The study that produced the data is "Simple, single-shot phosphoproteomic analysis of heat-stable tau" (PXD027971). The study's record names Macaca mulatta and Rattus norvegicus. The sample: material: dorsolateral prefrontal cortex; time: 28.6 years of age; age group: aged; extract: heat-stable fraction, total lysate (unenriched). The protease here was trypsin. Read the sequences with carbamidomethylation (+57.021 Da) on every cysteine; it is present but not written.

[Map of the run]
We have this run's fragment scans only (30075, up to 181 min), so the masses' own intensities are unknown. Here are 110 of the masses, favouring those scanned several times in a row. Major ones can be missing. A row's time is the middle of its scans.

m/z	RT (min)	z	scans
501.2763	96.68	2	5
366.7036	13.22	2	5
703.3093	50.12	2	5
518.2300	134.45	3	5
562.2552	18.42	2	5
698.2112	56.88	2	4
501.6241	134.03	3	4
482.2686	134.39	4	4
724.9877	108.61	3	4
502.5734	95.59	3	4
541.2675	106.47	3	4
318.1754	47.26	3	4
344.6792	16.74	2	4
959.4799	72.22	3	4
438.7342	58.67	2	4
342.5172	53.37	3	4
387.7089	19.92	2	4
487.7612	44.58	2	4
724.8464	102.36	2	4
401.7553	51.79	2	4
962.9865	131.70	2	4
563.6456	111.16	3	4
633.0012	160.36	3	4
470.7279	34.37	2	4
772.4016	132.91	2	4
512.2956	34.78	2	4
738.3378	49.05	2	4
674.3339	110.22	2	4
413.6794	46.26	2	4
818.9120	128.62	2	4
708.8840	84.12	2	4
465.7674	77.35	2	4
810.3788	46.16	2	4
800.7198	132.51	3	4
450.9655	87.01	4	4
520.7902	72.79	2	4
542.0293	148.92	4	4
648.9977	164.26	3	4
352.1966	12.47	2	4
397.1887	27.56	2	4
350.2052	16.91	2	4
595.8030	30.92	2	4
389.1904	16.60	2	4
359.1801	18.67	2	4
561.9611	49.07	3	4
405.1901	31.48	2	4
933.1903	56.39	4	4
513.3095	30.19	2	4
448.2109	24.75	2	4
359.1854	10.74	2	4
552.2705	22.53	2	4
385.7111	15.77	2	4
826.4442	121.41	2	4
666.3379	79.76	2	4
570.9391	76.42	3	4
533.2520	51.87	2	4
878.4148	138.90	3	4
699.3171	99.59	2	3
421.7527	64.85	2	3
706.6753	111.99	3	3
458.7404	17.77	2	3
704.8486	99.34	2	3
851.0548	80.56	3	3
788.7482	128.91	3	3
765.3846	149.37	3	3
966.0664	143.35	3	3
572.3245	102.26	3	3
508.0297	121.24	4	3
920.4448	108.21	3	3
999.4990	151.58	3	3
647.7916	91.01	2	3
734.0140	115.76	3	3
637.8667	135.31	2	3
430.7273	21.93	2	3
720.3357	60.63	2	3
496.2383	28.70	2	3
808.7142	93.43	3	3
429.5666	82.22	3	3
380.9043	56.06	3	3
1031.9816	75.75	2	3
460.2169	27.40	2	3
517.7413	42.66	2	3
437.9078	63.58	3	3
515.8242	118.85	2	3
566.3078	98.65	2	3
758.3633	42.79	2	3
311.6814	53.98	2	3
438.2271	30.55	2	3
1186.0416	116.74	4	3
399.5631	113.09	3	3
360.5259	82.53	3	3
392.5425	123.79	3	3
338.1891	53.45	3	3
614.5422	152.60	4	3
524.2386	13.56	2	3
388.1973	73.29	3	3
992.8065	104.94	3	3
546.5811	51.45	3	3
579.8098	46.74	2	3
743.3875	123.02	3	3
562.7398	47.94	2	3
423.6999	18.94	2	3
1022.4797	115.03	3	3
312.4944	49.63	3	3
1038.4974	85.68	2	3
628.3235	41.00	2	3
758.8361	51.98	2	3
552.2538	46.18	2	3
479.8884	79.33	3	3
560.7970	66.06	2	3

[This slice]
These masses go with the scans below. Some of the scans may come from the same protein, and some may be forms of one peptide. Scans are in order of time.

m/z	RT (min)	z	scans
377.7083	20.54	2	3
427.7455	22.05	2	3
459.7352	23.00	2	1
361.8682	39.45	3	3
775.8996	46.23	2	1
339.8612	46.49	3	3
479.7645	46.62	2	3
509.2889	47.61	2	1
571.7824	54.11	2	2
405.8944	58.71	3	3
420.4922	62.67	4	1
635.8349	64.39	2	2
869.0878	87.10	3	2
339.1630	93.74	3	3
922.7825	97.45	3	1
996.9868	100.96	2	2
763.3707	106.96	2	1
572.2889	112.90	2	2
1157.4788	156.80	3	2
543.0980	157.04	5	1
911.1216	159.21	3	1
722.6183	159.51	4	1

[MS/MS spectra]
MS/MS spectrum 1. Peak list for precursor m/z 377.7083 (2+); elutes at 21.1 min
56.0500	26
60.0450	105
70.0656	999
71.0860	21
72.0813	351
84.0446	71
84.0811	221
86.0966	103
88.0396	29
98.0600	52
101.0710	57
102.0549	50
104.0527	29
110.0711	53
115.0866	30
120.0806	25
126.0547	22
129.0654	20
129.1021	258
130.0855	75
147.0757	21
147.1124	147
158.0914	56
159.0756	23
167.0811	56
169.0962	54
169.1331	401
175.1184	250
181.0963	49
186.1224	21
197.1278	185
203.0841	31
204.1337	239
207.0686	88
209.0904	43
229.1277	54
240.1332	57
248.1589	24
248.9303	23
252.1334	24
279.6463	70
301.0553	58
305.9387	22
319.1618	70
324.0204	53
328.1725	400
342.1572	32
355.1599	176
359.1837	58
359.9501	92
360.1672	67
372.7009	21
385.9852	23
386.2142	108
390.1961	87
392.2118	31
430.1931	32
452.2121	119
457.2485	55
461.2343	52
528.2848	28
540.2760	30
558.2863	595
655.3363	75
Proposed peptide: VPPAADGK (99%)
Protein: BM88 antigen (EGK_05829, A0A8J8Y4J7)
Peaks accounted for:
70.0656 Imm-P
558.2863 y6
169.1331 a2
328.1725 y7^2
72.0813 Imm-V
129.1021 y1-H2O
204.1337 y2
84.0811 Imm-K-NH3
197.1278 b2
355.1599 internal PAAD
147.1124 y1
452.2121 internal PPAAD
390.1961 y4
130.0855 y1-NH3
655.3363 y7
279.6463 y6^2
319.1618 y3
240.1332 internal PAA
169.0962 internal PA
461.2343 y5
540.2760 y6-H2O
88.0396 Imm-D
186.1224 y2-H2O

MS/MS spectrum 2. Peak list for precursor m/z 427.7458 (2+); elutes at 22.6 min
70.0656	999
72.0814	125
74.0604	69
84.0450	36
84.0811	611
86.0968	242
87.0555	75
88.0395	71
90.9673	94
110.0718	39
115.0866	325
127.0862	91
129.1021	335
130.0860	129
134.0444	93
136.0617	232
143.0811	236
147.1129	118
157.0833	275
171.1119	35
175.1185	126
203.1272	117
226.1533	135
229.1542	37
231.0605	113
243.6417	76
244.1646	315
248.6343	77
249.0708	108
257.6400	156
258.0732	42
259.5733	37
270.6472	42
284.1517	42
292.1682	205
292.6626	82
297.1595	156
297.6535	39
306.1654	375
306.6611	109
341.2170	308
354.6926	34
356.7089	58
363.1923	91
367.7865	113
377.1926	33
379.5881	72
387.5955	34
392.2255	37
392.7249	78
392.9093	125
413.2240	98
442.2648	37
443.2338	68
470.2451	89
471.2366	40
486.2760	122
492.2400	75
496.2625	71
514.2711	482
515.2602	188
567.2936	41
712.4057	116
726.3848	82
Proposed peptide: AANRTPPK (99%)
Protein: Tubulin polymerization-promoting protein (TPPP, F6YD17)
Peaks accounted for:
70.0656 Imm-P
84.0811 Imm-K-NH3
514.2711 b5
306.1654 b6^2
129.1021 y1-H2O
115.0866 a2
244.1646 y2
341.2170 y3
143.0811 b2
257.6400 b5^2
297.1595 b6-H2O^2
226.1533 y2-H2O
130.0860 y1-NH3
486.2760 a5
147.1129 y1
712.4057 y6
413.2240 b4
248.6343 b5-H2O^2
87.0555 Imm-N
496.2625 b5-H2O
74.0604 Imm-T
443.2338 internal ANRT
356.7089 y6^2
297.6535 b6-NH3^2
442.2648 y4
392.2255 y7^2
354.6926 b7^2

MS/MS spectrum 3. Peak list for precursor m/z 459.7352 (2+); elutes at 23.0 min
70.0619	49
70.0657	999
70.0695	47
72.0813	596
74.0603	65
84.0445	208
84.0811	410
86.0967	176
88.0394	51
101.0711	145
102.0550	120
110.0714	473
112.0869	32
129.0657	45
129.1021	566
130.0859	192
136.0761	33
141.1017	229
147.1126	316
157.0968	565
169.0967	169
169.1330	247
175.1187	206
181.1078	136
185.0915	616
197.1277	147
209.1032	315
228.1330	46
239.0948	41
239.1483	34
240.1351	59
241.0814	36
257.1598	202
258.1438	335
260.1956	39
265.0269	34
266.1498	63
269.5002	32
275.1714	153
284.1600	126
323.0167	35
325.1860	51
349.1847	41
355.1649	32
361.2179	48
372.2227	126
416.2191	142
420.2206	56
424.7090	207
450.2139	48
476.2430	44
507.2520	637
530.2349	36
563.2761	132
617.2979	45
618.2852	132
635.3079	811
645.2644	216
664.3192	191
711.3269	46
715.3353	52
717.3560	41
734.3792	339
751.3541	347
Proposed peptide: SPVQSASSR (99%)
Protein: BAG family molecular chaperone regulator 3 (BAG3, H9ZFL5)
Peaks accounted for:
70.0657 Imm-P
635.3079 y6
507.2520 y5
185.0915 b2
72.0813 Imm-V
157.0968 a2
734.3792 y7
169.1330 internal PV-CO
84.0445 Imm-Q-NH3
175.1187 y1
197.1277 internal PV
101.0711 Imm-Q
416.2191 y8^2
618.2852 y6-NH3
284.1600 b3
266.1498 b3-H2O
420.2206 y4
325.1860 internal PVQ
228.1330 internal VQ
617.2979 y6-H2O
717.3560 y7-NH3
349.1847 y3
112.0869 Imm-R-NH3

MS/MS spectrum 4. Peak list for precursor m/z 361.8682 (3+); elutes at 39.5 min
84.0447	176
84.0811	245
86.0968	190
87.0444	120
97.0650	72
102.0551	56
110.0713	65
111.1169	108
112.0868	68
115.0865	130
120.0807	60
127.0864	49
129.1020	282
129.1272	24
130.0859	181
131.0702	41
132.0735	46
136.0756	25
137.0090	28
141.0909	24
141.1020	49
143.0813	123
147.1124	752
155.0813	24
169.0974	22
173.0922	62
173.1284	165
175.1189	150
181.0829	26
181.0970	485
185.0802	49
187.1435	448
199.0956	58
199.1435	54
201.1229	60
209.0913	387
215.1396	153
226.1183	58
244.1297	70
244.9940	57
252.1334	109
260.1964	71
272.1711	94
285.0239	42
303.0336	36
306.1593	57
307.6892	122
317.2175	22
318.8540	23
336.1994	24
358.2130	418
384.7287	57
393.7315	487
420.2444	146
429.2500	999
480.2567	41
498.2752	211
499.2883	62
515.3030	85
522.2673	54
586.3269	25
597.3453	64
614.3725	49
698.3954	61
Proposed peptide: EPAATVSRPR (99%)
Protein: Drebrin-like protein (DBNL, A0A1D5QWS7)
Peaks accounted for:
429.2500 y8^2
393.7315 y7^2
358.2130 y6^2
209.0913 b2-H2O
498.2752 y4-NH3
84.0447 Imm-E-H2O
175.1189 y1
420.2444 y8-H2O^2
307.6892 y5^2
272.1711 y2
515.3030 y4
244.1297 internal AAT
112.0868 Imm-R-NH3
597.3453 y5-NH3
698.3954 y6-NH3
226.1183 internal AAT-H2O
384.7287 y7-H2O^2
102.0551 a1
614.3725 y5
318.8540 y9^3

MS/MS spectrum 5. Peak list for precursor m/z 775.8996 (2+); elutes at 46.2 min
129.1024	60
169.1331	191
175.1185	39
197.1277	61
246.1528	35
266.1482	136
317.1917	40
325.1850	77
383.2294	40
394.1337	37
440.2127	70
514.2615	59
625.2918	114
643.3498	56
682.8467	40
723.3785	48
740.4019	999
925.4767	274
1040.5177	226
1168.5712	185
Proposed peptide: VSPVQDGQPPQTAAR (99%)
Protein: Microtubule-associated protein (MAPT, F6R387)
Peaks accounted for:
740.4019 y7
925.4767 y9
1040.5177 y10
169.1331 internal PV-CO
1168.5712 y11
266.1482 b3-H2O
625.2918 internal PVQDGQ
325.1850 internal PVQ
440.2127 internal PVQD
197.1277 internal PV
643.3498 y6
723.3785 y7-NH3
317.1917 y3
383.2294 b4
682.8467 y13^2
175.1185 y1
246.1528 y2

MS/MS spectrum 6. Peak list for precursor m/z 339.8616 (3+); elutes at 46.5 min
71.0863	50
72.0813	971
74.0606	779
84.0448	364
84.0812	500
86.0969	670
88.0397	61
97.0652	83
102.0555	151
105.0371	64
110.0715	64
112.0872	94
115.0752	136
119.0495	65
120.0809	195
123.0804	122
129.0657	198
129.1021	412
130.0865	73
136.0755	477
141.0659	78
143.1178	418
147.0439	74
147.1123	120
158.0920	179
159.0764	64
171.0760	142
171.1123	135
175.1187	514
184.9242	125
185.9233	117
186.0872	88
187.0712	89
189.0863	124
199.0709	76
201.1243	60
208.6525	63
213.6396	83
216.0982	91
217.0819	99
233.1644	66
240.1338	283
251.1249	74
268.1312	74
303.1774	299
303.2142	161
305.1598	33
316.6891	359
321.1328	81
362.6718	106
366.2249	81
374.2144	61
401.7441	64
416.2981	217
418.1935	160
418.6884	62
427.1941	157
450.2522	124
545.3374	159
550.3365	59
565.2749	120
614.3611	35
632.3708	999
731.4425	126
Proposed peptide: TNAVSEIKR (99%)
Protein: Drebrin-like protein (DBNL, A0A1D5QWS7)
Peaks accounted for:
632.3708 y5
72.0813 Imm-V
74.0606 a1
86.0969 Imm-L/I
175.1187 y1
84.0812 Imm-K-NH3
143.1178 internal AV-CO
84.0448 Imm-E-H2O
316.6891 y5^2
416.2981 y3
158.0920 y1-NH3
303.2142 y2
545.3374 y4
102.0555 Imm-E
171.1123 internal AV
731.4425 y6
450.2522 y8-NH3^2
189.0863 internal SE-CO
217.0819 internal SE
112.0872 Imm-R-NH3
216.0982 b2
186.0872 internal NA
366.2249 y6^2
199.0709 b2-NH3
401.7441 y7^2
208.6525 y3^2
614.3611 y5-H2O

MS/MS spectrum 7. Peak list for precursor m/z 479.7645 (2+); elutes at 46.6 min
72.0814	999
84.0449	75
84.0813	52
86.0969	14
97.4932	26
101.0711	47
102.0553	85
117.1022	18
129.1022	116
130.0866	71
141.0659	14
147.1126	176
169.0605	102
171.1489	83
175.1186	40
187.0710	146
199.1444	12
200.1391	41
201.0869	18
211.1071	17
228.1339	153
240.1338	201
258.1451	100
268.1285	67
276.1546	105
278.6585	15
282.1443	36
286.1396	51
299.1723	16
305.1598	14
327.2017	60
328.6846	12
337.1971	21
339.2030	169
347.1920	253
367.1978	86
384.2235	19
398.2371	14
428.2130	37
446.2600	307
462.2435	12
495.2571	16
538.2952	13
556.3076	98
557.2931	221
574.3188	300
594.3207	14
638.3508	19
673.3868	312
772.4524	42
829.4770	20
Proposed peptide: EGVVQVAEK (99%)
Protein: a variant or close relative of Beta-synuclein (EGK_17180, A0A8J8Y699)
Peaks accounted for:
72.0814 Imm-V
673.3868 y6
446.2600 y4
574.3188 y5
347.1920 y3
557.2931 y5-NH3
147.1126 y1
228.1339 internal VQ
187.0710 b2
129.1022 y1-H2O
276.1546 y2
169.0605 b2-H2O
258.1451 a3
556.3076 y5-H2O
367.1978 b4-H2O
102.0553 a1
171.1489 internal VV-CO
84.0449 Imm-E-H2O
130.0866 y1-NH3
268.1285 b3-H2O
327.2017 internal VVQ
84.0813 Imm-K-NH3
286.1396 b3
101.0711 Imm-Q
772.4524 y7
200.1391 internal VQ-CO
428.2130 internal QVAE
337.1971 y6^2
829.4770 y8
384.2235 internal GVVQ
201.0869 internal AE
495.2571 b5-H2O
299.1723 internal QVA
278.6585 y5-H2O^2
398.2371 internal VQVA
594.3207 b6-H2O
199.1444 internal VV
328.6846 y6-NH3^2

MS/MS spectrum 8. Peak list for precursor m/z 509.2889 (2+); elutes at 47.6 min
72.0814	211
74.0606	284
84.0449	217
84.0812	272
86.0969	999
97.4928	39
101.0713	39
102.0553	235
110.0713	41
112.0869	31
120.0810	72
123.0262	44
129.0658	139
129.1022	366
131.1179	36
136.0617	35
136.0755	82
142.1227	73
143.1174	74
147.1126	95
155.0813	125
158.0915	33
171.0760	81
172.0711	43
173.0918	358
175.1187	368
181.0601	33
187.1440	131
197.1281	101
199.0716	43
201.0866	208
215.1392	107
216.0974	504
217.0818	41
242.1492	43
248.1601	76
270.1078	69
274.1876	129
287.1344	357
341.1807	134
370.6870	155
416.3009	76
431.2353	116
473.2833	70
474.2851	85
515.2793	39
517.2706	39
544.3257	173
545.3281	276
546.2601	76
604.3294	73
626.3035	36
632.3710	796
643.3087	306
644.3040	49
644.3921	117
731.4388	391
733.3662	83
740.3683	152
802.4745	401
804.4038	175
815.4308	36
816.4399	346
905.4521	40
Same neutral mass as scan 6, in a different charge state. Recurring here: that scan's b2, y1, y3, y5 and y6.
Proposed peptide: TNAVSEIKR (99%)
Protein: Drebrin-like protein (DBNL, A0A1D5QWS7)
Peaks accounted for:
86.0969 Imm-L/I
632.3710 y5
216.0974 b2
802.4745 y7
731.4388 y6
175.1187 y1
287.1344 b3
74.0606 a1
84.0812 Imm-K-NH3
102.0553 Imm-E
84.0449 Imm-E-H2O
72.0814 Imm-V
416.3009 y3
270.1078 b3-NH3
199.0716 b2-NH3
217.0818 internal SE
158.0915 y1-NH3
112.0869 Imm-R-NH3

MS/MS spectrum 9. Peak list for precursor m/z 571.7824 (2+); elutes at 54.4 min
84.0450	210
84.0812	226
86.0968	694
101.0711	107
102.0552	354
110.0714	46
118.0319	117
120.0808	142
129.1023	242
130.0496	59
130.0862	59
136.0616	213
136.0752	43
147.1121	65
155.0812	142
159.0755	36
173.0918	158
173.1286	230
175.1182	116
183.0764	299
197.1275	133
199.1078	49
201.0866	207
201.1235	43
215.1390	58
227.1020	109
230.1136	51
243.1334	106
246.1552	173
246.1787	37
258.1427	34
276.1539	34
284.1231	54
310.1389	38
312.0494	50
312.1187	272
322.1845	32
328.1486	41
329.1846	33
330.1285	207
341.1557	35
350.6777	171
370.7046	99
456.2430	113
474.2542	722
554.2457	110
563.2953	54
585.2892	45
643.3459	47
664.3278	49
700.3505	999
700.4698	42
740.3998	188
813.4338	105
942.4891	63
Proposed peptide: EAELPEPTEK (99%)
Protein: Microtubule-associated protein (MAPT, F6R387)
Peaks accounted for:
700.3505 y6
474.2542 y4
86.0968 Imm-L/I
102.0552 a1
183.0764 b2-H2O
312.1187 b3-H2O
129.1023 y1-H2O
84.0812 Imm-K-NH3
84.0450 Imm-E-H2O
201.0866 b2
330.1285 b3
350.6777 y6^2
173.0918 a2
456.2430 y4-H2O
554.2457 internal PEPTE
227.1020 internal PE
243.1334 internal EL
813.4338 y7
147.1121 y1
130.0862 y1-NH3
215.1390 internal EL-CO
199.1078 internal PT
585.2892 y5-H2O
328.1486 internal EPT
310.1389 internal EPT-H2O
276.1539 y2
258.1427 y2-H2O

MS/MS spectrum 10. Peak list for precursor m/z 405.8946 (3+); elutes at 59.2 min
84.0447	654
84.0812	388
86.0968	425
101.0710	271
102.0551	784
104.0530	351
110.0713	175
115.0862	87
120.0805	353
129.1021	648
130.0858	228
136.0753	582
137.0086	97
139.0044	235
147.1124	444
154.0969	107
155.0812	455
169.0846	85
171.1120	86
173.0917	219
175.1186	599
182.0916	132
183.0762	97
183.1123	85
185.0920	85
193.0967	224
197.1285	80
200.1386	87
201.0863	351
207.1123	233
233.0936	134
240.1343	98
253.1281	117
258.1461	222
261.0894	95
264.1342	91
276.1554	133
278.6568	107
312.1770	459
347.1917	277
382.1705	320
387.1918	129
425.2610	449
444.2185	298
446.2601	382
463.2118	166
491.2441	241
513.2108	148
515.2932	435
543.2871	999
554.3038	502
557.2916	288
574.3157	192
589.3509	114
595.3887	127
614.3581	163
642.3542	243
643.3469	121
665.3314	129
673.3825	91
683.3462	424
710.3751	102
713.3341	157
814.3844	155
Against scan 7, this peptide measures about 257.15 Da heavier. Shared peaks include scan 7's y1, y2, y3, y4, y5 and y6. Moved by the same mass: scan 7's b2 to 444.2185 (b4 here), b3 to 543.2871 (b5 here).
Proposed peptide: TREGVVQVAEK (99%)
Protein: a variant or close relative of Beta-synuclein (EGK_17180, A0A8J8Y699)
Peaks accounted for:
543.2871 b5
102.0551 Imm-E
84.0447 Imm-E-H2O
129.1021 y1-H2O
147.1124 y1
515.2932 a5
84.0812 Imm-K-NH3
446.2601 y4
444.2185 b4
557.2916 y5-NH3
347.1917 y3
101.0710 Imm-Q
642.3542 b6
130.0858 y1-NH3
258.1461 y2-H2O
574.3157 y5
614.3581 a6
276.1554 y2
278.6568 y5-H2O^2
673.3825 y6

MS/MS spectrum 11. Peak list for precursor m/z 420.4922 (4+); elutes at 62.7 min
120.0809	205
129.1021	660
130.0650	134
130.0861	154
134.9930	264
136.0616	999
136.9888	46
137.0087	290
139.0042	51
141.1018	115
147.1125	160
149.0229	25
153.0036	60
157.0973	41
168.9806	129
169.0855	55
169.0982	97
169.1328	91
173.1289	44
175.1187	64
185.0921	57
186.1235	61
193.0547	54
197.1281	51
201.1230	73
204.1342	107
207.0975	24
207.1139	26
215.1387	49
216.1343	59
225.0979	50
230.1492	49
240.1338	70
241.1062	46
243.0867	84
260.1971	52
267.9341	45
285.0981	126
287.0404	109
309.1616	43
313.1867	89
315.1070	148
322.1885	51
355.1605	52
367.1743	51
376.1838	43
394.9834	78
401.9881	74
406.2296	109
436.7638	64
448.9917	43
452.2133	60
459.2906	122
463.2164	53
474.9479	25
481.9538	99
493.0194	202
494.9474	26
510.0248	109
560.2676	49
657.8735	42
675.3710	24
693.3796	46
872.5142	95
Proposed peptide: VPPAADGKAPSTKPSKK (90%)
Protein: BM88 antigen (EGK_05829, A0A8J8Y4J7)
Peaks accounted for:
129.1021 y1-H2O
147.1125 y1
130.0861 y1-NH3
459.2906 y4
872.5142 y8
169.1328 a2
436.7638 y8^2
197.1281 b2
230.1492 y4^2
693.3796 y14^2
657.8735 y13^2
494.9474 y15^3

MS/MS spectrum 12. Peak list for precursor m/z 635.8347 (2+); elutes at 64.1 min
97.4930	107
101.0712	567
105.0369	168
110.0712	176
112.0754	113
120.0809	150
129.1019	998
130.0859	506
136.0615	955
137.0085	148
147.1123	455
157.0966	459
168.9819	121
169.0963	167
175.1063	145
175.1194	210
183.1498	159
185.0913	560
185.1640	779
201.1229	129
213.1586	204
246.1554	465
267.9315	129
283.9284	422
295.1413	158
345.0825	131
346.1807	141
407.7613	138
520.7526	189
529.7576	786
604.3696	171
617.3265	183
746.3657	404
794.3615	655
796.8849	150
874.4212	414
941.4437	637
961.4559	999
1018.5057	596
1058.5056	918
Proposed peptide: LVPSQEEIEAR (99%)
Protein: Abscission/NoCut checkpoint regulator (ZFYVE19, A0A1D5QII7)
Peaks accounted for:
961.4559 y8
1058.5056 y9
529.7576 y9^2
185.1640 a2
101.0712 Imm-Q
246.1554 y2
874.4212 y7
746.3657 y6
175.1194 y1
213.1586 b2
520.7526 y9-H2O^2
617.3265 y5

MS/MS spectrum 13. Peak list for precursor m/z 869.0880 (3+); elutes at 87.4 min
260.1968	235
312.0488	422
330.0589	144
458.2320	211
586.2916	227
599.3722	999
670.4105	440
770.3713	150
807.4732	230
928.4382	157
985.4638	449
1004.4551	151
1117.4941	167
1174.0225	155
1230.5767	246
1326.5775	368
Proposed peptide: EATRQPSGTGPEDTEGGQHAPELLK (90%)
Protein: Microtubule-associated protein (MAPT, F6R387)
Peaks accounted for:
599.3722 y5
985.4638 b10
670.4105 y6
1326.5775 b13
260.1968 y2
807.4732 y7
586.2916 b5
458.2320 b4
928.4382 b9
770.3713 b7

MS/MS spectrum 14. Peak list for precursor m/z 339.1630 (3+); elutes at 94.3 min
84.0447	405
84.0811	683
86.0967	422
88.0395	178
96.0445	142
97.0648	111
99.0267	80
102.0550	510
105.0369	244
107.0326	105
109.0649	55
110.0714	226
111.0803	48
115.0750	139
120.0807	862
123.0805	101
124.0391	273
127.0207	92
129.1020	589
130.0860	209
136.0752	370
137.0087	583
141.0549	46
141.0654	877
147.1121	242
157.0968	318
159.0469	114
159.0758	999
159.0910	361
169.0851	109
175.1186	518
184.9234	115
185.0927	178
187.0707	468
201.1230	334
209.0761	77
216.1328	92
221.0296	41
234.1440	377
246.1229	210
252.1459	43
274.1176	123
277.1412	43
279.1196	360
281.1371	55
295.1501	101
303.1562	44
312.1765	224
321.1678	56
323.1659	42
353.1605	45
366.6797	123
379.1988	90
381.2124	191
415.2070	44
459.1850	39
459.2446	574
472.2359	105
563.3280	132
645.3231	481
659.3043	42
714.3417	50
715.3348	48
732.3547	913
Proposed peptide: GEPSWFHR (99%)
Protein: Transgelin (EGK_11281, A0A8J8Y7B5)
Peaks accounted for:
159.0758 a2
732.3547 y5
120.0807 Imm-F
459.2446 y3
175.1186 y1
102.0550 Imm-E
645.3231 y4
187.0707 b2
84.0447 Imm-E-H2O
159.0910 Imm-W
110.0714 Imm-H
312.1765 y2
366.6797 y5^2
295.1501 y2-NH3
714.3417 y5-H2O
715.3348 y5-NH3
415.2070 y6^2
277.1412 y6^3
323.1659 y4^2

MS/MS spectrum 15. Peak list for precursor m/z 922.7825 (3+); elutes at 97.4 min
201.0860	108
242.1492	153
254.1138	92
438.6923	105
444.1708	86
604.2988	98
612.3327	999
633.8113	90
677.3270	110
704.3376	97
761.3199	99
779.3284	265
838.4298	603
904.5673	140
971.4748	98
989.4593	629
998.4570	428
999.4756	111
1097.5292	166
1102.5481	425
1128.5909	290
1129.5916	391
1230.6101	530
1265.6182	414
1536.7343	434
Proposed peptide: HPTPGSSDPLIQPSSPAVCPEPPSSPK (90%)
Protein: Microtubule-associated protein (MAPT, F6R387)
Peaks accounted for:
612.3327 y6
989.4593 b10
838.4298 y8
1230.6101 b12
1536.7343 y15
998.4570 y9
1102.5481 b11
1265.6182 y12
779.3284 b8
1097.5292 y10
242.1492 internal IQ
438.6923 b9^2
761.3199 b8-H2O
444.1708 internal PGSSD

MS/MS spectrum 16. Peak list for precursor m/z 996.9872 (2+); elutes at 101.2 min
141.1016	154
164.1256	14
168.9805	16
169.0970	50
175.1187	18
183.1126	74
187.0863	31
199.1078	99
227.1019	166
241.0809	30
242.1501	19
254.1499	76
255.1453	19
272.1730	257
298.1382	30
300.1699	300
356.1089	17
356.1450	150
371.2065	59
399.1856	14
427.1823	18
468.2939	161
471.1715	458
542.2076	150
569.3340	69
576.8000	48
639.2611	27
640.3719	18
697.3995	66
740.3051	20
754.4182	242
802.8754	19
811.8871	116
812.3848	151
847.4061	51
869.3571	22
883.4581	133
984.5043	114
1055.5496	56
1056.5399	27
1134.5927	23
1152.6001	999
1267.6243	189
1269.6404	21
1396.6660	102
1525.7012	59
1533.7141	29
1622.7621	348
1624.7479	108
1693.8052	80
Proposed peptide: LWAPEEDPATEGGATPVPR (99%)
Protein: Capping protein, Arp2/3 and myosin-I linker protein 2 (CARMIL2, A0A1D5QSG7)
Peaks accounted for:
1152.6001 y12
471.1715 internal PEED
300.1699 b2
272.1730 y2
754.4182 y8
1267.6243 y13
227.1019 internal PE
468.2939 y4
141.1016 internal AP-CO
812.3848 y16^2 13C
356.1450 internal PEE
883.4581 y9
811.8871 y16^2
984.5043 y10
1396.6660 y14
199.1078 internal TP
1693.8052 y17
569.3340 y5
697.3995 y7
1525.7012 b15
371.2065 b3
1055.5496 y11
847.4061 y17^2
169.0970 internal AP
576.8000 y12^2
298.1382 internal APE
639.2611 internal PEEDPA
1134.5927 y12-H2O
255.1453 y2-NH3
802.8754 y16-H2O^2
175.1187 y1
640.3719 y6
427.1823 internal APEE
399.1856 internal PATE

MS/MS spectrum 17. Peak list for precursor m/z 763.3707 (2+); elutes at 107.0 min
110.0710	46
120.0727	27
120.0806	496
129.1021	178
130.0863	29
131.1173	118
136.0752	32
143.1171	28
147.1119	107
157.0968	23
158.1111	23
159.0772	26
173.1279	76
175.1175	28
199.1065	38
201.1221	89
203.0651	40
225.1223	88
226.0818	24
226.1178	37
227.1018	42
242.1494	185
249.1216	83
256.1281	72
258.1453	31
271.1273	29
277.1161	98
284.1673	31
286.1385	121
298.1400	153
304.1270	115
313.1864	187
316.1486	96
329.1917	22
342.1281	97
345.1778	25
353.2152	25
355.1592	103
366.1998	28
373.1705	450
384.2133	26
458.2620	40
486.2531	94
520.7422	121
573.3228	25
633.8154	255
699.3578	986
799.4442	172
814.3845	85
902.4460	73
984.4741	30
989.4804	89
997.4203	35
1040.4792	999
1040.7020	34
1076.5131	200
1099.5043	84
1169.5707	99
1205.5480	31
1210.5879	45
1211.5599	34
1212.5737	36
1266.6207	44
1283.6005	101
Proposed peptide: DSLGLPEDPCLGPR (99%)
Protein: Capping protein, Arp2/3 and myosin-I linker protein 2 (CARMIL2, A0A1D5QSG7)
Peaks accounted for:
1040.4792 y9
699.3578 y6
373.1705 b4
298.1400 b3-H2O
520.7422 y9^2
355.1592 b4-H2O
342.1281 internal PED
316.1486 b3
486.2531 b5
201.1221 internal SL
814.3845 y7
173.1279 internal SL-CO
1210.5879 y11
227.1018 internal PE
203.0651 b2
458.2620 a5
199.1065 internal PE-CO
258.1453 internal SLG
175.1175 y1
345.1778 a4
329.1917 y3

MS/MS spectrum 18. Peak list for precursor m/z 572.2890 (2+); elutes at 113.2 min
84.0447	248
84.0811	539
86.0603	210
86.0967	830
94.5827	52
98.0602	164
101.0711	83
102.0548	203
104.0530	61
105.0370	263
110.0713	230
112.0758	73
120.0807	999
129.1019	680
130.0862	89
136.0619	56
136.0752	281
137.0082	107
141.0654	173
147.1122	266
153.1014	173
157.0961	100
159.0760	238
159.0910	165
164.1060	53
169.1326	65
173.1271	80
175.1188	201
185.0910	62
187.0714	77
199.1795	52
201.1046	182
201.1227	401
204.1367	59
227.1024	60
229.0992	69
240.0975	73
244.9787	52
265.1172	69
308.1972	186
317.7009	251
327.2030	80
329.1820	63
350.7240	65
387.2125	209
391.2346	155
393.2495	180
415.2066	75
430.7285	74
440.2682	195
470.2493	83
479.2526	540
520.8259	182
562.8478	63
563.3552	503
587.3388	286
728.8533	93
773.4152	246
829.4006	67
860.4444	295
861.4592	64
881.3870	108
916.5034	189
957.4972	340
Relative to scan 14, this peptide measures about 128.10 Da heavier. The peaks in common include that scan's b2. Shifted by that mass, divided by the ion's charge: scan 14's y2 to 440.2682 (y3 here), y3 to 587.3388 (y4 here), y4 to 773.4152 (y5 here), y4^2 to 387.2125 (y5^2 here), y5 to 860.4444 (y6 here).
Proposed peptide: GEPSWFHRK (99%)
Protein: Transgelin (EGK_11281, A0A8J8Y7B5)
Peaks accounted for:
120.0807 Imm-F
129.1019 y1-H2O
479.2526 y7^2
84.0811 Imm-K-NH3
957.4972 y7
860.4444 y6
587.3388 y4
147.1122 y1
84.0447 Imm-E-H2O
773.4152 y5
159.0760 a2
110.0713 Imm-H
387.2125 y5^2
102.0548 Imm-E
440.2682 y3
159.0910 Imm-W
130.0862 y1-NH3
470.2493 y7-H2O^2
187.0714 b2
430.7285 y6^2

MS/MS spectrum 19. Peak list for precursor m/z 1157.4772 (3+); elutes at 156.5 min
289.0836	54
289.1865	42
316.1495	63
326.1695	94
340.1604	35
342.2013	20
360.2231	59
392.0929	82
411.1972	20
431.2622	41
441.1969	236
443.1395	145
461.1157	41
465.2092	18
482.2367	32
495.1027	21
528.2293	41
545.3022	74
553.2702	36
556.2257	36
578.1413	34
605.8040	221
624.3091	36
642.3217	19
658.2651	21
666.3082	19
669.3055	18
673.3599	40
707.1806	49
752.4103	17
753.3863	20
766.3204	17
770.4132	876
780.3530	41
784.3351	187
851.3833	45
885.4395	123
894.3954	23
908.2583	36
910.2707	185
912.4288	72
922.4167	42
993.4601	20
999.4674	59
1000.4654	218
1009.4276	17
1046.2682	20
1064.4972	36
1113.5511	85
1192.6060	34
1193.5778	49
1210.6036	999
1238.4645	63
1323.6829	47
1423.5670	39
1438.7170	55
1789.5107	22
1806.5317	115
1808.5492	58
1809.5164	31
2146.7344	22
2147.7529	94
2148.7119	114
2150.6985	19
Proposed peptide: unidentified

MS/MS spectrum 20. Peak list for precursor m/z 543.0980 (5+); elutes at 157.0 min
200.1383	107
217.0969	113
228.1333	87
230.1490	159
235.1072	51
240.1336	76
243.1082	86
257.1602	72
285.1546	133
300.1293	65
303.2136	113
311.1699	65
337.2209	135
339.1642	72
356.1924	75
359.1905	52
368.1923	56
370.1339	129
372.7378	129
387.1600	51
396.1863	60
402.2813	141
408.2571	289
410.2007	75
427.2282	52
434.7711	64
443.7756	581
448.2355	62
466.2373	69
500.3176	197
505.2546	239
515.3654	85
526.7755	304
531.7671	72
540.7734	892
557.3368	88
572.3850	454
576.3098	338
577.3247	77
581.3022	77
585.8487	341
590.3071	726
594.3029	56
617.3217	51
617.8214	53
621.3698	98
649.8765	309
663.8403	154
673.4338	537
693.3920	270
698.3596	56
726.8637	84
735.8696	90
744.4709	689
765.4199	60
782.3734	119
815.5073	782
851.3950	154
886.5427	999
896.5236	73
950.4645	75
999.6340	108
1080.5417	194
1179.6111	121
Proposed peptide: TKEQASHLGGAVFSGAGNIAAATGLVKR (99%)
Protein: Beta-synuclein (EGK_17180, A0A8J8Y699)
Peaks accounted for:
886.5427 y9
540.7734 b11^2
815.5073 y8
590.3071 b12^2
744.4709 y7
443.7756 y9^2
673.4338 y6
572.3850 y5
585.8487 y12^2
649.8765 y14^2
408.2571 y8^2
693.3920 y15^2
505.2546 b10^2
500.3176 y10^2
1080.5417 b11
230.1490 b2
663.8403 b13^2
402.2813 y3
337.2209 y6^2
285.1546 internal GNI
372.7378 y7^2
1179.6111 b12
782.3734 b7
303.2136 y2
217.0969 internal FS-H2O
999.6340 y10
200.1383 internal NI-CO
621.3698 y13^2
735.8696 b15^2
557.3368 y11^2
228.1333 internal NI
243.1082 internal AGN
515.3654 y4
726.8637 b15-H2O^2
581.3022 b12-H2O^2
356.1924 internal AGNI
531.7671 b11-H2O^2
300.1293 internal GAGN
434.7711 y9-H2O^2
448.2355 b8^2
698.3596 b14-H2O^2
359.1905 b3
235.1072 internal FS

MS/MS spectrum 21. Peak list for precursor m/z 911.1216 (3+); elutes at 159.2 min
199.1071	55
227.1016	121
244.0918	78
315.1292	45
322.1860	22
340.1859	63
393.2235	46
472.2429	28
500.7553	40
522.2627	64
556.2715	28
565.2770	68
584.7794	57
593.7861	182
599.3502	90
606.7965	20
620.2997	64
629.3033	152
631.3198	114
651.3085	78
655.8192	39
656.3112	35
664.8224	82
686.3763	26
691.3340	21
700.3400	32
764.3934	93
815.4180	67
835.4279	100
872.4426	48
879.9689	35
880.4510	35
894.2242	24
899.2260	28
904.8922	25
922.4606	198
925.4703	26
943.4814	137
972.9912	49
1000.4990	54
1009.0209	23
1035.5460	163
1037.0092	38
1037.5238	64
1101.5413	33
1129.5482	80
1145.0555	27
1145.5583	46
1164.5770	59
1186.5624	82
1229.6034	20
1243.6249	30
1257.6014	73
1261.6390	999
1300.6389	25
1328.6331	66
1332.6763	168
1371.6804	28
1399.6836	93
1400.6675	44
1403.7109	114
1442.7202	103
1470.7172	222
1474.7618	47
Proposed peptide: RLSLESEGAGEGAAAAPELSALEEAFR (99%)
Protein: Tubulin polymerization-promoting protein (TPPP, F6YD17)
Peaks accounted for:
1261.6390 y11
1470.7172 b16
922.4606 y8
593.7861 b12^2
1332.6763 y12
1035.5460 y9
629.3033 b13^2
943.4814 b9
227.1016 internal PE
1403.7109 y13
631.3198 y11^2
1442.7202 a16
835.4279 y7
1399.6836 b15
764.3934 y6
599.3502 b5
1186.5624 b12
664.8224 b14^2
1129.5482 b11
244.0918 internal GEG
651.3085 y5
1257.6014 b13
565.2770 b11^2
815.4180 b7
1328.6331 b14
620.2997 b13-H2O^2
522.2627 y4
340.1859 internal PEL
1164.5770 y10
584.7794 b12-H2O^2
199.1071 internal PE-CO
1000.4990 b10
872.4426 b8
1474.7618 y14
393.2235 y3
315.1292 internal EGAG
500.7553 b10^2
655.8192 b14-H2O^2
656.3112 b14-NH3^2
700.3400 b15^2
1243.6249 y11-H2O
472.2429 b9^2
556.2715 b11-H2O^2
1371.6804 a15
686.3763 b6
925.4703 b9-H2O
1300.6389 a14
322.1860 y2
691.3340 b15-H2O^2
1229.6034 a13

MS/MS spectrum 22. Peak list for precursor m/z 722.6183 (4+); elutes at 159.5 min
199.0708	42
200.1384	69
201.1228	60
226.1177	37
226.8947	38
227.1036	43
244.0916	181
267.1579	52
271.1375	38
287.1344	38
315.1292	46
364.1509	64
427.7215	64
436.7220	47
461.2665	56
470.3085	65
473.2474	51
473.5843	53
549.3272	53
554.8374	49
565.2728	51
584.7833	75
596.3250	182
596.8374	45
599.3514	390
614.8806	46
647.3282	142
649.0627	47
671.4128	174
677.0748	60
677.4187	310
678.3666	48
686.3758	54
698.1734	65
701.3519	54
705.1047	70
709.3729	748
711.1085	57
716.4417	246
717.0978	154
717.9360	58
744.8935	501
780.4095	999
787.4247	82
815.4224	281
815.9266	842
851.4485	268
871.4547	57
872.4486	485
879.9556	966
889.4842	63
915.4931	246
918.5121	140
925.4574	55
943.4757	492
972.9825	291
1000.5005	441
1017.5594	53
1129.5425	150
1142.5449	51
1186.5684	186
Relative to scan 21, this peptide measures about 156.10 Da heavier. The peaks in common include that scan's b6, b7, b8, b9, b10, b11, b11^2 and b12. Shifted by that mass, divided by the ion's charge: that scan's y3 to 549.3272 (y4 here), y4 to 678.3666 (y5 here), y11^2 to 709.3729 (y12^2 here).
Proposed peptide: RLSLESEGAGEGAAAAPELSALEEAFRR (99%)
Protein: Tubulin polymerization-promoting protein (TPPP, F6YD17)
Peaks accounted for:
780.4095 y14^2
879.9556 y17^2
815.9266 y15^2
709.3729 y12^2
744.8935 y13^2
943.4757 b9
872.4486 b8
1000.5005 b10
599.3514 b5
972.9825 y19^2
815.4224 b7
851.4485 y16^2
1186.5684 b12
596.3250 y10^2
244.0916 internal GEG
1129.5425 b11
787.4247 a7
584.7833 b12-H2O^2
470.3085 b4
427.7215 b8-H2O^2
201.1228 internal LS
871.4547 y17-NH3^2
461.2665 y3-NH3
925.4574 b9-H2O
686.3758 b6
473.5843 y12^3 13C
549.3272 y4
565.2728 b11^2
473.2474 y12^3
678.3666 y5
436.7220 b8^2
315.1292 internal EGAG
227.1036 internal PE
271.1375 internal GAAA

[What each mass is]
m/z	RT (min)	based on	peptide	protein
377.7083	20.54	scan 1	VPPAADGK	BM88 antigen (A0A8J8Y4J7)
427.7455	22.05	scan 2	AANRTPPK	TPPP
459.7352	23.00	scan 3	SPVQSASSR	BAG3
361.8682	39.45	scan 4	EPAATVSRPR	DBNL
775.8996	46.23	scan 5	VSPVQDGQPPQTAAR	MAPT
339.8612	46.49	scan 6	TNAVSEIKR	DBNL
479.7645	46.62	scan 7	EGVVQVAEK	a variant or close relative of Beta-synuclein (A0A8J8Y699)
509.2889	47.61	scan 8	TNAVSEIKR	DBNL
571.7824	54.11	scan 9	EAELPEPTEK	MAPT
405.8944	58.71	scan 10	TREGVVQVAEK	a variant or close relative of Beta-synuclein (A0A8J8Y699)
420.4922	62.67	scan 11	VPPAADGKAPSTKPSKK	BM88 antigen (A0A8J8Y4J7)
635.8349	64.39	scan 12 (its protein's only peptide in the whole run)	LVPSQEEIEAR	ZFYVE19 (rests on one peptide)
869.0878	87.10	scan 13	EATRQPSGTGPEDTEGGQHAPELLK	MAPT
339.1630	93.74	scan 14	GEPSWFHR	Transgelin (A0A8J8Y7B5)
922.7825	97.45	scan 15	HPTPGSSDPLIQPSSPAVCPEPPSSPK	MAPT
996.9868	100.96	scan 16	LWAPEEDPATEGGATPVPR	CARMIL2
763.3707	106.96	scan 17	DSLGLPEDPCLGPR	CARMIL2
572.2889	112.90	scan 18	GEPSWFHRK	Transgelin (A0A8J8Y7B5)
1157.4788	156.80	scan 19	unknown	-
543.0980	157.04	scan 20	TKEQASHLGGAVFSGAGNIAAATGLVKR	Beta-synuclein (A0A8J8Y699)
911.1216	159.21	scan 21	RLSLESEGAGEGAAAAPELSALEEAFR	TPPP
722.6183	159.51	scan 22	RLSLESEGAGEGAAAAPELSALEEAFRR	TPPP

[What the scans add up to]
- Scans 1 and 11: 2 peptides of BM88 antigen (EGK_05829, A0A8J8Y4J7). These scans cover residues 26-42 of its 152 residues.
- Scans 2, 21 and 22: 3 peptides of Tubulin polymerization-promoting protein (TPPP, F6YD17). These scans cover residues 10-17 and 30-57 of its 219 residues.
- Scans 4, 6 and 8: 2 peptides of Drebrin-like protein (DBNL, A0A1D5QWS7). These scans cover residues 165-173 and 301-310 of its 388 residues.
- Scans 5, 9, 13 and 15: 4 peptides of Microtubule-associated protein (MAPT, F6R387). These scans cover residues 165-189, 237-251, 348-357 and 414-440 of its 776 residues.
- Scans 7, 10 and 20: 3 peptides of Beta-synuclein (EGK_17180, A0A8J8Y699) or of its close relatives.
- Scans 14 and 18: 2 peptides of Transgelin (EGK_11281, A0A8J8Y7B5). These scans cover residues 146-154 of its 199 residues.
- Scans 16 and 17: 2 peptides of Capping protein, Arp2/3 and myosin-I linker protein 2 (CARMIL2, A0A1D5QSG7). These scans cover residues 1075-1093 and 1331-1344 of its 1436 residues.